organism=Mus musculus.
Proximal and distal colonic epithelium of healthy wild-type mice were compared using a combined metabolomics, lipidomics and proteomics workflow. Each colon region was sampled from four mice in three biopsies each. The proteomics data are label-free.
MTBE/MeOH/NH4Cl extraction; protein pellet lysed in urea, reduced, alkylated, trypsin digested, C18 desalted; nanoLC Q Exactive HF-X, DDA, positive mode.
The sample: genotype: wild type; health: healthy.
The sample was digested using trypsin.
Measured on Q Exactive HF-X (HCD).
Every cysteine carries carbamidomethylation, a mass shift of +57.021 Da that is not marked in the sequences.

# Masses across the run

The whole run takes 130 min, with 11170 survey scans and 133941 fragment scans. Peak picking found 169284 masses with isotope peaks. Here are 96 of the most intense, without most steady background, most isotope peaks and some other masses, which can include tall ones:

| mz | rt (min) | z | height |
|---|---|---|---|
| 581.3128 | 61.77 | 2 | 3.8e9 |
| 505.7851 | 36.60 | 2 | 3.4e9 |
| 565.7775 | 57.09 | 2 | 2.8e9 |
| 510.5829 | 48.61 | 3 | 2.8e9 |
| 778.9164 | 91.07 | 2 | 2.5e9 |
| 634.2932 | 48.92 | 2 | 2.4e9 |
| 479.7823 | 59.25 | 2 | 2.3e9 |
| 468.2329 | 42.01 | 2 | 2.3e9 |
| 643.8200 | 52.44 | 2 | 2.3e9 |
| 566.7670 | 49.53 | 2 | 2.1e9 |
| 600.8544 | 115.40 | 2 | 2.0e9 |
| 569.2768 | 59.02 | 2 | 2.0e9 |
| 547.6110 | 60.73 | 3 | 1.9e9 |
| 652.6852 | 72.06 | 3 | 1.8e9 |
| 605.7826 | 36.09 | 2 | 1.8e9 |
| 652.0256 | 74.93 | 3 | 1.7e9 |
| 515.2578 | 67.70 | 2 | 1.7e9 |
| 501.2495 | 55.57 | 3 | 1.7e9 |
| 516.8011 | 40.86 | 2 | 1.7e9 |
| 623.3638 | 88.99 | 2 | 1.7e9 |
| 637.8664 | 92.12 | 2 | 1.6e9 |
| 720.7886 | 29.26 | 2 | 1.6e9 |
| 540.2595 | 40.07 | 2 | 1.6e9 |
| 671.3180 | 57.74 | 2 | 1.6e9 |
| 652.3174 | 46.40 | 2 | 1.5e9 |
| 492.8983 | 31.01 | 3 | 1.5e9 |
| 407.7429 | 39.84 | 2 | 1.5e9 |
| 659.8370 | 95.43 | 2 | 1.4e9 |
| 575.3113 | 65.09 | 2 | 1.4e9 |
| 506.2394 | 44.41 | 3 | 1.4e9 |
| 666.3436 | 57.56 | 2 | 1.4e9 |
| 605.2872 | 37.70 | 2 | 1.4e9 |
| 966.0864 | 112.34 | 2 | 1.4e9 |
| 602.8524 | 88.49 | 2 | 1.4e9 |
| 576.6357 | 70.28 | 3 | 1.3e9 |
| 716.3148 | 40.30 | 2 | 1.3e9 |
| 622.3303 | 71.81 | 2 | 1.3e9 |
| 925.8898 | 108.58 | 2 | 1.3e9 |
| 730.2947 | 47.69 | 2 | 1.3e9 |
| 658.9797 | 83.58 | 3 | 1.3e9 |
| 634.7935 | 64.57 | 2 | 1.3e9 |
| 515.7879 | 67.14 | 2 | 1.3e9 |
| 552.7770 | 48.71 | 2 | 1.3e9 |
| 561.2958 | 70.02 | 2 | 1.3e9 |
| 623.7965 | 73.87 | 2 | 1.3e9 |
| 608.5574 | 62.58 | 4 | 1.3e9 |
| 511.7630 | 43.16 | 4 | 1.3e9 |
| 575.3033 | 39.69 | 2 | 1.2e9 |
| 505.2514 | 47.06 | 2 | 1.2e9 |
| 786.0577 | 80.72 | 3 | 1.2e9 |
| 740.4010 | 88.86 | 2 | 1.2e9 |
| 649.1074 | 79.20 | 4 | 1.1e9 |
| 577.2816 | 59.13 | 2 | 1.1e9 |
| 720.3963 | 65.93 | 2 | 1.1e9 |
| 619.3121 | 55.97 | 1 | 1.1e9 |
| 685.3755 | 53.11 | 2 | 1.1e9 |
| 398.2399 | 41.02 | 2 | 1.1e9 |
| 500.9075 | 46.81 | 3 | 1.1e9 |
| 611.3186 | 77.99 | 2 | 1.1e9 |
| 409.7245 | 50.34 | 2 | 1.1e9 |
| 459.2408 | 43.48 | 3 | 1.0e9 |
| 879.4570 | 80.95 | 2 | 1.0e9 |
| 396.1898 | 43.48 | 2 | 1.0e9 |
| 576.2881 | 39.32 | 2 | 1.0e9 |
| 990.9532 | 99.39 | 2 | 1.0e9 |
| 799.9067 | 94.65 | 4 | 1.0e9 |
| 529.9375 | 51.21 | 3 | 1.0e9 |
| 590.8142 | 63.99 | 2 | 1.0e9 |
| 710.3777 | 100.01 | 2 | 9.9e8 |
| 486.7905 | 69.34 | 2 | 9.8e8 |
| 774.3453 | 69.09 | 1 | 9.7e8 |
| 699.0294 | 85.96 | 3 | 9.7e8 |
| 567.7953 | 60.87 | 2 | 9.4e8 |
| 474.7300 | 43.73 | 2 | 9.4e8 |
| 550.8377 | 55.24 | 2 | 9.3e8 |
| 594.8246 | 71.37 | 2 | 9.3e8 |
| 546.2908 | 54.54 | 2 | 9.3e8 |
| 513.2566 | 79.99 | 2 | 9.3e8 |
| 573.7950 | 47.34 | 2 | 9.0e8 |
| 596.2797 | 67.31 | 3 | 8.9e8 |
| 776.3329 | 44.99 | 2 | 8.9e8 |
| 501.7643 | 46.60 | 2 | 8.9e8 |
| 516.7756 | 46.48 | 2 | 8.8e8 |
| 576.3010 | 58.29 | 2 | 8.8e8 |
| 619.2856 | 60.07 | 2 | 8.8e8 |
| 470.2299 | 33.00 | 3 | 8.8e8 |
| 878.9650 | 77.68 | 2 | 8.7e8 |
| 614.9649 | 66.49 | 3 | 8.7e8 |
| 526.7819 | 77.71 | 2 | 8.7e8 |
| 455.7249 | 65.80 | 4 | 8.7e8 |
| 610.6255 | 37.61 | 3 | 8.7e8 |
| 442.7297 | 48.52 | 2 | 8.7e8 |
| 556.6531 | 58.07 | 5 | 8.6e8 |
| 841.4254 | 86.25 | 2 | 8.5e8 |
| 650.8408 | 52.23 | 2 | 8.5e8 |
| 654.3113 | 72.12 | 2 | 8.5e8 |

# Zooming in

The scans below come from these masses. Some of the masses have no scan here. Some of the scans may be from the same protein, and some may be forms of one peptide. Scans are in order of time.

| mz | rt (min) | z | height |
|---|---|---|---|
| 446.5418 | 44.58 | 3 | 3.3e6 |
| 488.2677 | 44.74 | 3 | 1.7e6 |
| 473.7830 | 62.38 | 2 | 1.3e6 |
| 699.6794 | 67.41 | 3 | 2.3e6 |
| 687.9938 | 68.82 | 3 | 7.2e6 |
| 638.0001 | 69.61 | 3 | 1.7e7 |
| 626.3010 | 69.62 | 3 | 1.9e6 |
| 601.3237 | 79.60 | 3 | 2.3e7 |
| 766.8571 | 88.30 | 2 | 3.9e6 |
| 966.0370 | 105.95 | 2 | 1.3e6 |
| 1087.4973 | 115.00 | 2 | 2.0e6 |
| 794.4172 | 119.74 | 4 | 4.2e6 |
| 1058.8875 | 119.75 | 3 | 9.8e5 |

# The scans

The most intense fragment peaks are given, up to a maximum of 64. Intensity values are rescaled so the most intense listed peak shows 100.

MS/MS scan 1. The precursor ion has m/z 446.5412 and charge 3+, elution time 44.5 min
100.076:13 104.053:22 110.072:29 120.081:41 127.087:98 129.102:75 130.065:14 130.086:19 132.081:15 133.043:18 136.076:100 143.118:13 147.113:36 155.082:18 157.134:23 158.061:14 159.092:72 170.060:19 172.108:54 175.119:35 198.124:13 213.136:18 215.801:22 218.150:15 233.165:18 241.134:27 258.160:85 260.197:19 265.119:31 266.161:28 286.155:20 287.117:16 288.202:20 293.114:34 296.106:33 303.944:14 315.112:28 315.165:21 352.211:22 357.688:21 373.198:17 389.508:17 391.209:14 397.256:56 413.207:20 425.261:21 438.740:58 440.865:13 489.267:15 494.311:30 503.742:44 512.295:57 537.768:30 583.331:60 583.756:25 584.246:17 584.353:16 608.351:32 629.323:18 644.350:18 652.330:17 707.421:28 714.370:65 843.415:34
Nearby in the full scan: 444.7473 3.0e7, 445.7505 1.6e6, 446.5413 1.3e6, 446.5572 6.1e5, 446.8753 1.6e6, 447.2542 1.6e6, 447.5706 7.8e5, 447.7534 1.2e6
Peptide candidates:
* [+43.0058]-KCYEMASHLR (confidence 0.55)
* K[+43.0058]CYEMASHLR (confidence 0.35)
Protein: Profilin-1 (Pfn1, P62962)
Marked peaks under the best match:
175.119	y1 +R
288.202	y2 +L
425.261	y3 +H
213.136	y3^2+
512.295	y4 +S
583.331	y5 +A
714.370	y6 +M
357.688	y6^2+
843.415	y7 +E
503.742	y8^2+ +Y
583.756	y9^2+ +C
389.508	y9^3+
172.108	b1 +[+43.0058]-K
413.207	y7-18^2+
315.112	b2-17
158.061	b2-17^2+
440.865	precursor-17^3+
104.053	imm(M)
110.072	imm(H)
133.043	imm(C(cam))
136.076	imm(Y)

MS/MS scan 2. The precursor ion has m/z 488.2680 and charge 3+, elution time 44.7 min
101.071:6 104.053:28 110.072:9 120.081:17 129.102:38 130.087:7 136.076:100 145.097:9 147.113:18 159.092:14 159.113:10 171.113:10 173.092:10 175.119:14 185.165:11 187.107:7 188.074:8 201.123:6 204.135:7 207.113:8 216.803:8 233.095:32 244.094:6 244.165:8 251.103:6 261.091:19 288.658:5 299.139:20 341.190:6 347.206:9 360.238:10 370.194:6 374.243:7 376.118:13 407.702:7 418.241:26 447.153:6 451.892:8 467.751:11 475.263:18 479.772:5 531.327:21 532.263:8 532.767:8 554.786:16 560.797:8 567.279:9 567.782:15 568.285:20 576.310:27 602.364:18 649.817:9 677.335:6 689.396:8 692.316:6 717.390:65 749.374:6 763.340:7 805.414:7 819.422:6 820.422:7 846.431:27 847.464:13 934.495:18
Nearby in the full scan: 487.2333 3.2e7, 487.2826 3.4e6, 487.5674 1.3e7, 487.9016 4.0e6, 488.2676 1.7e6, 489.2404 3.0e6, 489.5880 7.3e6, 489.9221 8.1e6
Peptide candidates:
* LGTASVSGTITN[+0.9840]GKR (confidence 0.99)
Protein: p21-activated protein kinase-interacting protein 1 (Pak1ip1, Q9DCE5)
Marked peaks:
175.119	y1 +R
360.238	y3 +GK
475.263	y4 +N[+0.9840]
576.310	y5 +T
288.658	y5^2+
689.396	y6 +I
847.464	y8 +GT
934.495	y9 +S
467.751	y9^2+
560.797	y11^2+ +SV
171.113	b2 +LG
244.165	a3

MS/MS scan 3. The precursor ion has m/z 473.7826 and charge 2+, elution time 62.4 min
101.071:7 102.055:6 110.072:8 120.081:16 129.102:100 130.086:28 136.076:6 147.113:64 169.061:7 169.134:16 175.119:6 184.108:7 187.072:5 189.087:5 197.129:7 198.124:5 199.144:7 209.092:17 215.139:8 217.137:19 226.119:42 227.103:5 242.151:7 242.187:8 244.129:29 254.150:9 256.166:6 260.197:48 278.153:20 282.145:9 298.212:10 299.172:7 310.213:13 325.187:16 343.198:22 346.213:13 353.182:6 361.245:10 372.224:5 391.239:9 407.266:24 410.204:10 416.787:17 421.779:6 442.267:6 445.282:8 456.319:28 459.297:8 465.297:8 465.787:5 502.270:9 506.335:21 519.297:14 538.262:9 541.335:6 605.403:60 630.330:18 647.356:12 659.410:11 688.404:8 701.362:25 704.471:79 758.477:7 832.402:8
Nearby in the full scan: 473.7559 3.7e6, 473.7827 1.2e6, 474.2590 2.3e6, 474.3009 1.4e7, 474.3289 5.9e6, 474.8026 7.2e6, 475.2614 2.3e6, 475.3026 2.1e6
Peptide candidates:
* STVGALLASK (confidence 0.70)
* TFEIPVIK (confidence 0.05)
Protein: Probable gluconokinase (Idnk, Q8R0J8), if the peptide is right
Marked peaks under the best match:
147.113	y1 +K
659.410	y7
758.477	y8 +V
189.087	b2 +ST
129.102	y1-18
130.086	y1-17
Likely interfering peptide: DKVVVFLK (2+), giving b2 244.129, y2 260.197, b3 343.198, y3 407.266, b4 442.267, y4 506.335, b5 541.335, y5 605.403, b6 688.404, y6 704.471

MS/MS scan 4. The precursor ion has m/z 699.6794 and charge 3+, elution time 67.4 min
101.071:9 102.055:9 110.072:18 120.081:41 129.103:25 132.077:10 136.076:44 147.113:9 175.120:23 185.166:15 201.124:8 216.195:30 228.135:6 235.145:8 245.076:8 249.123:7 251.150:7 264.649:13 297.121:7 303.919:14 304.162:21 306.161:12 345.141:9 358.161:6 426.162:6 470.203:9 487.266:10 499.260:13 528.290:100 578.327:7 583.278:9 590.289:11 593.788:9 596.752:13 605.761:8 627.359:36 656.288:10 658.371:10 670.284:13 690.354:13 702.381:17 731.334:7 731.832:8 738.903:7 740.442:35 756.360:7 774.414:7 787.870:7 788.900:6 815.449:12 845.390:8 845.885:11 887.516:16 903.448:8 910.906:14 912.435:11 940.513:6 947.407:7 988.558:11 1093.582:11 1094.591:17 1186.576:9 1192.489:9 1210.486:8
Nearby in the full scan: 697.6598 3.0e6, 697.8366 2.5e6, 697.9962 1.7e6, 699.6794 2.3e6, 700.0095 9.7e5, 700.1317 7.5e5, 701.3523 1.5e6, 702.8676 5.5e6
Peptide candidates:
* AGESPDKCTYTFIVPQQR (confidence 0.90)
Protein: Angiopoietin-related protein 2 (Angptl2, Q9R045)
Marked peaks:
175.120	y1 +R
528.290	y4 +PQQ
264.649	y4^2+
627.359	y5 +V
740.442	y6 +I
887.516	y7 +F
988.558	y8 +T
345.141	b4
605.761	b11^2+
1192.489	b11-18
596.752	b11-18^2+
670.284	b12-18^2+
101.071	a2
249.123	internal TF
102.055	imm(E)
120.081	imm(F)
136.076	imm(Y)

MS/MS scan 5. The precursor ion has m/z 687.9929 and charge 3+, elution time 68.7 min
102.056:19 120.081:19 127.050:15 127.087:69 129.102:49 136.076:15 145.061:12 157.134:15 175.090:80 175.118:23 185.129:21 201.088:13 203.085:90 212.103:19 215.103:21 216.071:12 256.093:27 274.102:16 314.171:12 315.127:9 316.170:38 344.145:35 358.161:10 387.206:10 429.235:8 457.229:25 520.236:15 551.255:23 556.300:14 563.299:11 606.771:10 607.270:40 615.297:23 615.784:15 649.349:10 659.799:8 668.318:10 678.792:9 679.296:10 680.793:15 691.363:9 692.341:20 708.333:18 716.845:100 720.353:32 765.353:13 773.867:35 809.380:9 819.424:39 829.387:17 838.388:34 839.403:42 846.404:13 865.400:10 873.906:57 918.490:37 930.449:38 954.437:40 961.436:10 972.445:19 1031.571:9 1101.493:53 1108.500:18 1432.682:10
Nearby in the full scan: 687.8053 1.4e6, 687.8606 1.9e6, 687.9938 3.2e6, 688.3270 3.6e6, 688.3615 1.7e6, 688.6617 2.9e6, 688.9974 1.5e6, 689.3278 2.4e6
Peptide candidates:
* AMLAENPNLFDDRENKGQ (confidence 0.99)
Protein: Proline-rich protein 15-like protein (Prr15l, Q8JZM2)
Marked peaks:
846.404	y7
961.436	y8 +D
1108.500	y9 +F
668.318	y11^2+ +NL
1432.682	y12 +P
716.845	y12^2+
773.867	y13^2+ +N
838.388	y14^2+ +E
873.906	y15^2+ +A
930.449	y16^2+ +L
203.085	b2 +AM
316.170	b3 +L
387.206	b4 +A
829.387	y7-17
659.799	y11-17^2+
708.333	y12-17^2+
765.353	y13-17^2+
865.400	y15-17^2+
175.090	a2
314.171	internal LAE
315.127	internal AEN
102.056	imm(E)
120.081	imm(F)
Likely interfering peptide: VDEIVVLSGDNSK (2+), giving b2 215.103, b3 344.145, b4 457.229, y5 520.236, b5 556.300, y6 607.270, y7 720.353, y8 819.424, y9 918.490, y10 1031.571

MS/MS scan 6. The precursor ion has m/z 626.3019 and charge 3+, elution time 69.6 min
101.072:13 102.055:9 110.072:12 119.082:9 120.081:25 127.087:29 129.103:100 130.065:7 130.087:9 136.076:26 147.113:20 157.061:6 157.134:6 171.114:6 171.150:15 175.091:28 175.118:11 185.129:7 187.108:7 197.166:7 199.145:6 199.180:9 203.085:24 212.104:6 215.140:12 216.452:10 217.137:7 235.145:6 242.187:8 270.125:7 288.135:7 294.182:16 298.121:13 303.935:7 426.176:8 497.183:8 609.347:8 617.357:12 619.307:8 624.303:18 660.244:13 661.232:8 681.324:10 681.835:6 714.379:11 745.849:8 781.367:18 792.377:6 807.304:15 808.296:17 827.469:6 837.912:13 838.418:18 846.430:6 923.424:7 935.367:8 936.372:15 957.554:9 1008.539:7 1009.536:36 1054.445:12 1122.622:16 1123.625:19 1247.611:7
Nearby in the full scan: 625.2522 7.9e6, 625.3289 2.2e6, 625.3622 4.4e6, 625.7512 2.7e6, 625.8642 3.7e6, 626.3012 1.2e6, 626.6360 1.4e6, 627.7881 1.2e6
Relative to scan 5, the neutral mass is about 185.07 Da lighter. Shared peaks include scan 5's b2. Shifted by that mass, divided by the ion's charge: that scan's y9 to 923.424 (y7 here), y12 to 1247.611 (y10 here), y12^2+ to 624.303 (y10^2+ here), y13^2+ to 681.324 (y11^2+ here), y14^2+ to 745.849 (y12^2+ here).
Peptide candidates:
* AMLAENPNLFDDRENK (confidence 0.90)
Protein: Proline-rich protein 15-like protein (Prr15l, Q8JZM2)
Marked peaks:
147.113	y1 +K
923.424	y7
1247.611	y10 +PNL
624.303	y10^2+
681.324	y11^2+ +N
745.849	y12^2+ +E
781.367	y13^2+ +A
837.912	y14^2+ +L
203.085	b2 +AM
129.103	y1-18
130.087	y1-17
175.091	a2
102.055	imm(E)
120.081	imm(F)
838.418	y14^2+ 13C

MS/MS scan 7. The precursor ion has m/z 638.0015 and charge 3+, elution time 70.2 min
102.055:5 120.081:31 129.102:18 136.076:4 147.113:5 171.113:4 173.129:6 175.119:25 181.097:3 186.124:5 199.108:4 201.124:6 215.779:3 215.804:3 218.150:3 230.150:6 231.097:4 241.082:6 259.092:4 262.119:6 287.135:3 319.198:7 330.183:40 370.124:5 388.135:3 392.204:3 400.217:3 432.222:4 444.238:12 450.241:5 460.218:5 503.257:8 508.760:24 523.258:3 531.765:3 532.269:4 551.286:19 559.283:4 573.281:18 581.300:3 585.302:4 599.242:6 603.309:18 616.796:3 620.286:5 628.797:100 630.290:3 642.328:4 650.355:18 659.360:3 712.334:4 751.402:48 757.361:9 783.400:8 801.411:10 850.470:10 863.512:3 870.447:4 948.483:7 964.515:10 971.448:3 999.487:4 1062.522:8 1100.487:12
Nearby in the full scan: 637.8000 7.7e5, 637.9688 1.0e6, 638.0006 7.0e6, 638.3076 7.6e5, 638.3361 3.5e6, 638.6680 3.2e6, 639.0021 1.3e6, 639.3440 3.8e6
Peptide candidates:
* TKSTGGAPTFNVTVTMTAK (confidence 0.99)
Protein: Profilin-1 (Pfn1, P62962)
Marked peaks:
147.113	y1 +K
218.150	y2 +A
319.198	y3 +T
450.241	y4 +M
551.286	y5 +T
650.355	y6 +V
751.402	y7 +T
850.470	y8 +V
964.515	y9 +N
230.150	b2 +TK
532.269	b6
603.309	b7 +A
801.411	b9 +PT
948.483	b10 +F
1062.522	b11 +N
531.765	b11^2+
581.300	b12^2+ +V
129.102	y1-18
201.124	y2-17
400.217	b4-18
585.302	b7-18
783.400	b9-18
392.204	b9-18^2+
287.135	internal TGGA
460.218	internal PTFN
120.081	imm(F)

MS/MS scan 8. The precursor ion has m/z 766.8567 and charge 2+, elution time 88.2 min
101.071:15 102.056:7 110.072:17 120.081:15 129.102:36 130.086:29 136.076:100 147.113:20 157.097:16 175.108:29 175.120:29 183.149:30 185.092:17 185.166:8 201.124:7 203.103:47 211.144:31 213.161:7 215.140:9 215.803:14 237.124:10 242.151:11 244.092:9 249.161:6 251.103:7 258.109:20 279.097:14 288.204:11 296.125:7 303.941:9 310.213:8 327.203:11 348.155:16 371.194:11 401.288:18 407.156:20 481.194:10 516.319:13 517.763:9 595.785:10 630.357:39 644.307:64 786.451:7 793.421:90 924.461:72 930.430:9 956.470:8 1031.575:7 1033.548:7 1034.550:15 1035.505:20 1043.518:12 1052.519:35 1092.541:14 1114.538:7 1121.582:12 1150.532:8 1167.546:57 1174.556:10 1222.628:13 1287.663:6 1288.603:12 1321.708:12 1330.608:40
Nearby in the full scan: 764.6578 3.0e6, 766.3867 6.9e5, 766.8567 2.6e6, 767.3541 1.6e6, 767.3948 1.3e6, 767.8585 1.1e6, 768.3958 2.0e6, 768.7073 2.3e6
Peptide candidates:
* TTYDQMYNDLLR (confidence 0.99)
Protein: RNA polymerase II subunit A C-terminal domain phosphatase SSU72 (Ssu72, Q9CY97)
Marked peaks:
175.120	y1 +R
288.204	y2 +L
401.288	y3 +L
516.319	y4 +D
630.357	y5 +N
793.421	y6 +Y
924.461	y7 +M
1052.519	y8 +Q
1167.546	y9 +D
1330.608	y10 +Y
203.103	b2 +TT
481.194	b4 +YD
517.763	y8-18^2+
185.092	b2-18
348.155	b3-18
175.108	a2
244.092	internal DQ
251.103	internal YD-28
279.097	internal YD
407.156	internal YDQ
101.071	imm(Q)
136.076	imm(Y)

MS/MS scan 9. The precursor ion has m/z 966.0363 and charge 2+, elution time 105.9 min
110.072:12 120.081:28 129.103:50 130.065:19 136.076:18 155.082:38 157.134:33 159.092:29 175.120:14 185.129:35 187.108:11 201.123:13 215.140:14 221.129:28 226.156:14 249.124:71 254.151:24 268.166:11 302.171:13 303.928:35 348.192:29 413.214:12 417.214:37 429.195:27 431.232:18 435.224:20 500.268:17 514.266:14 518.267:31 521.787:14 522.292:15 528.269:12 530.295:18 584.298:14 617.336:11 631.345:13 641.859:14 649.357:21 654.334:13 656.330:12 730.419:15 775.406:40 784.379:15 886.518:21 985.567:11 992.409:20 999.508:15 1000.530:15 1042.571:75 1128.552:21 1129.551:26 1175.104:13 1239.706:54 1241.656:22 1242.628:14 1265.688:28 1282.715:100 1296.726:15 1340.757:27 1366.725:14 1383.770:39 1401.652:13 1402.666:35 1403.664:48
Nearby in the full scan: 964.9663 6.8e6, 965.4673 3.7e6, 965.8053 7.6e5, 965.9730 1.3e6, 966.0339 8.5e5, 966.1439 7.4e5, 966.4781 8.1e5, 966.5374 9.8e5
Peptide candidates:
* TFVSITPAEVGVLVGK[+43.0058]DR (confidence 0.85)
Protein: Profilin-1 (Pfn1, P62962)
Marked peaks:
175.120	y1 +R
518.267	y4 +GK[+43.0058]D
617.336	y5 +V
730.419	y6 +L
886.518	y8 +GV
1282.715	y12
641.859	y12^2+
1383.770	y13 +T
249.124	b2 +TF
348.192	b3 +V
435.224	b4 +S
649.357	b6 +IT
1265.688	y12-17
1366.725	y13-17
417.214	b4-18
530.295	b5-18
631.345	b6-18
1296.726	b13-18
221.129	a2
302.171	internal SIT
120.081	imm(F)

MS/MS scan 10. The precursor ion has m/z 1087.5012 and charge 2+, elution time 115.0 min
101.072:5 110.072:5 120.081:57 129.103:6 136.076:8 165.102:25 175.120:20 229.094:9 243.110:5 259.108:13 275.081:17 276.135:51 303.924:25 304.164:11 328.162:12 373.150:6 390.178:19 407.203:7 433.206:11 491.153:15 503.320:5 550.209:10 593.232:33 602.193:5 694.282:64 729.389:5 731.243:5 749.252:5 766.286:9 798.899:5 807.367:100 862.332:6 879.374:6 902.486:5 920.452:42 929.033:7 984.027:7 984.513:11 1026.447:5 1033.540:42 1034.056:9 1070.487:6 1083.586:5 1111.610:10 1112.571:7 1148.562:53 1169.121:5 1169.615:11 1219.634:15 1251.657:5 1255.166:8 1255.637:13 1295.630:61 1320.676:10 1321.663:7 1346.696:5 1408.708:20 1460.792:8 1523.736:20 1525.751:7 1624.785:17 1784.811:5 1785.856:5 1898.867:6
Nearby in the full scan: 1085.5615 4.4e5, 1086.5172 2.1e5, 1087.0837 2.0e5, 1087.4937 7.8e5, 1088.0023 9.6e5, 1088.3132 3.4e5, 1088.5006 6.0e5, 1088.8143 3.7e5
Peptide candidates:
* FQNCTDLFDLILTCEER (confidence 0.99)
Protein: RNA polymerase II subunit A C-terminal domain phosphatase SSU72 (Ssu72, Q9CY97)
Marked peaks:
175.120	y1 +R
304.164	y2 +E
433.206	y3 +E
593.232	y4 +C
694.282	y5 +T
807.367	y6 +L
920.452	y7 +I
1033.540	y8 +L
1148.562	y9 +D
1295.630	y10 +F
1408.708	y11 +L
1523.736	y12 +D
1624.785	y13 +T
1784.811	y14 +C
1898.867	y15 +N
276.135	b2 +FQ
390.178	b3 +N
550.209	b4 +C
766.286	b6 +TD
879.374	b7 +L
1026.447	b8 +F
259.108	b2-17
373.150	b3-17
749.252	b6-17
862.332	b7-17
243.110	internal QN
275.081	internal NC
491.153	internal NCTD
101.072	imm(Q)
120.081	imm(F)

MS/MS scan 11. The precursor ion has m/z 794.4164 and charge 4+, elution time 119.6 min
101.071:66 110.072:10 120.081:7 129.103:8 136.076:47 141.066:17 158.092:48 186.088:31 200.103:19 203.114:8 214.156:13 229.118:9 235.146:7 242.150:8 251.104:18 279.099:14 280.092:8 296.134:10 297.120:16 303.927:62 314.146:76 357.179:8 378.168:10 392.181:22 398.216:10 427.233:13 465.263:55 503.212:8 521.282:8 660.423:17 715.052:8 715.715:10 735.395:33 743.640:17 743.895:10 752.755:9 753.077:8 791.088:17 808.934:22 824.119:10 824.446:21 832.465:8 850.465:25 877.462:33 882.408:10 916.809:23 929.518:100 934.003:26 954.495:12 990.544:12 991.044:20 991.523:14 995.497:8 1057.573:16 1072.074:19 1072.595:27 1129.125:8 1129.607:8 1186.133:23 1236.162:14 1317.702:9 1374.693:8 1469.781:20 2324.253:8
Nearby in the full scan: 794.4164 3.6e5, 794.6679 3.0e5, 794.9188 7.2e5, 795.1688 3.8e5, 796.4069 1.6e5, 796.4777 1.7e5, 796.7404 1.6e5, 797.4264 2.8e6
Peptide candidates:
* NAQLDYVDLYIIHFPMALQPGDKLFPR (confidence 0.99)
Protein: 3-alpha-hydroxysteroid dehydrogenase type 1 (Akr1c14, Q91WT7)
Marked peaks:
660.423	y5
832.465	y7 +GD
929.518	y8 +P
465.263	y8^2+
1057.573	y9 +Q
1469.781	y13
735.395	y13^2+
808.934	y14^2+ +F
877.462	y15^2+ +H
934.003	y16^2+ +I
990.544	y17^2+ +I
1072.074	y18^2+ +Y
715.052	y18^3+
752.755	y19^3+ +L
1186.133	y20^2+ +D
791.088	y20^3+
824.119	y21^3+ +V
1374.693	y23^2+ +DY
916.809	y23^3+
954.495	y24^3+ +L
186.088	b2 +NA
314.146	b3 +Q
427.233	b4 +L
296.134	b3-18
297.120	b3-17
158.092	a2
200.103	internal AQ
214.156	internal QL-28
229.118	internal LD
242.150	internal QL
251.104	internal DY-28
279.099	internal DY
378.168	internal DYV
392.181	internal LDY
398.216	internal IHF
101.071	imm(Q)
110.072	imm(H)
120.081	imm(F)
136.076	imm(Y)
991.044	y17^2+ 13C

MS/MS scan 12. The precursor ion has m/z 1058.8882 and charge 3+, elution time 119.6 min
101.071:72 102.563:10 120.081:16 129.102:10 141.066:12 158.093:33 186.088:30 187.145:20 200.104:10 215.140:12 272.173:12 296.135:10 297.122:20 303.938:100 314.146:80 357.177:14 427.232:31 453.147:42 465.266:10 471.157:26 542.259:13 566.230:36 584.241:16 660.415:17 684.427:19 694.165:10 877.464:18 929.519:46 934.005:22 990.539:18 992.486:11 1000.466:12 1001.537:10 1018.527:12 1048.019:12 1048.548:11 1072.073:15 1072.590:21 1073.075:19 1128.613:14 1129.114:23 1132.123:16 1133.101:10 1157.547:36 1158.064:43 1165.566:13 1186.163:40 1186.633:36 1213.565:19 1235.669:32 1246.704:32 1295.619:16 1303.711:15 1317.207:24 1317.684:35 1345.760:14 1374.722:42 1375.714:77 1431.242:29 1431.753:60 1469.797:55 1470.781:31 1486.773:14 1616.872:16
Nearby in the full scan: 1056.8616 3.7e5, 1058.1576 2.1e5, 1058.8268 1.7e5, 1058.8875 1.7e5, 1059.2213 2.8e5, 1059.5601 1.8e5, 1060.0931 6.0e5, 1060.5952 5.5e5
The same neutral mass as scan 11, in a different charge state and at about the same time. The peaks in common include scan 11's y8, y8^2+, y13, y15^2+, y16^2+, y17^2+, y18^2+ and y23^2+.
Peptide candidates:
* NAQLDYVDLYIIHFPMALQPGDKLFPR (confidence 0.99)
Protein: 3-alpha-hydroxysteroid dehydrogenase type 1 (Akr1c14, Q91WT7)
Marked peaks:
272.173	y2 +PR
660.415	y5 +KLF
929.519	y8 +PGD
465.266	y8^2+
1469.797	y13
1616.872	y14 +F
877.464	y15^2+ +H
934.005	y16^2+ +I
990.539	y17^2+ +I
1072.073	y18^2+ +Y
1128.613	y19^2+ +L
1235.669	y21^2+ +VD
1317.207	y22^2+ +Y
1374.722	y23^2+ +D
1431.242	y24^2+ +L
186.088	b2 +NA
314.146	b3 +Q
427.232	b4 +L
542.259	b5 +D
1486.773	y25-17^2+
296.135	b3-18
297.122	b3-17
158.093	a2
357.177	internal QLD
101.071	imm(Q)
120.081	imm(F)
1129.114	y19^2+ 13C
1431.753	y24^2+ 13C

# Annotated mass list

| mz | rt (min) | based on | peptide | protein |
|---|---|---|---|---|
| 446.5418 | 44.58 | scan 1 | [+43.0058]-KCYEMASHLR (site uncertain) | Pfn1 |
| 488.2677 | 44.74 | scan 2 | LGTASVSGTITN[+0.9840]GKR | Pak1ip1 |
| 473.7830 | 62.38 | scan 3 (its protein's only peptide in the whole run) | STVGALLASK (uncertain) | Idnk, if the peptide is right (rests on one peptide) |
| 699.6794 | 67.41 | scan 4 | AGESPDKCTYTFIVPQQR | Angptl2 |
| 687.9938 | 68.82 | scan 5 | AMLAENPNLFDDRENKGQ | Prr15l |
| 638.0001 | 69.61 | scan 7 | TKSTGGAPTFNVTVTMTAK | Pfn1 |
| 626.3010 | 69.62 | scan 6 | AMLAENPNLFDDRENK | Prr15l |
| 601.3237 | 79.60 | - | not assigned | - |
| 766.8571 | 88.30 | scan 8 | TTYDQMYNDLLR | Ssu72 |
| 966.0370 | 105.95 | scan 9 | TFVSITPAEVGVLVGK[+43.0058]DR | Pfn1 |
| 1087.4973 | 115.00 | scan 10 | FQNCTDLFDLILTCEER | Ssu72 |
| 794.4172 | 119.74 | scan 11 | NAQLDYVDLYIIHFPMALQPGDKLFPR | Akr1c14 |
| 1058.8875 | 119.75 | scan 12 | NAQLDYVDLYIIHFPMALQPGDKLFPR | Akr1c14 |

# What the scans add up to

- Scans 1, 7 and 9: 3 peptides of Profilin-1 (Pfn1, P62962). These scans cover residues 39-56, 90-108 and 127-136 of its 140 residues.
- Scans 5 and 6: 2 peptides of Proline-rich protein 15-like protein (Prr15l, Q8JZM2). These scans cover residues 83-100 of its 100 residues.
- Scans 8 and 10: 2 peptides of RNA polymerase II subunit A C-terminal domain phosphatase SSU72 (Ssu72, Q9CY97). These scans cover residues 59-70 and 98-114 of its 194 residues.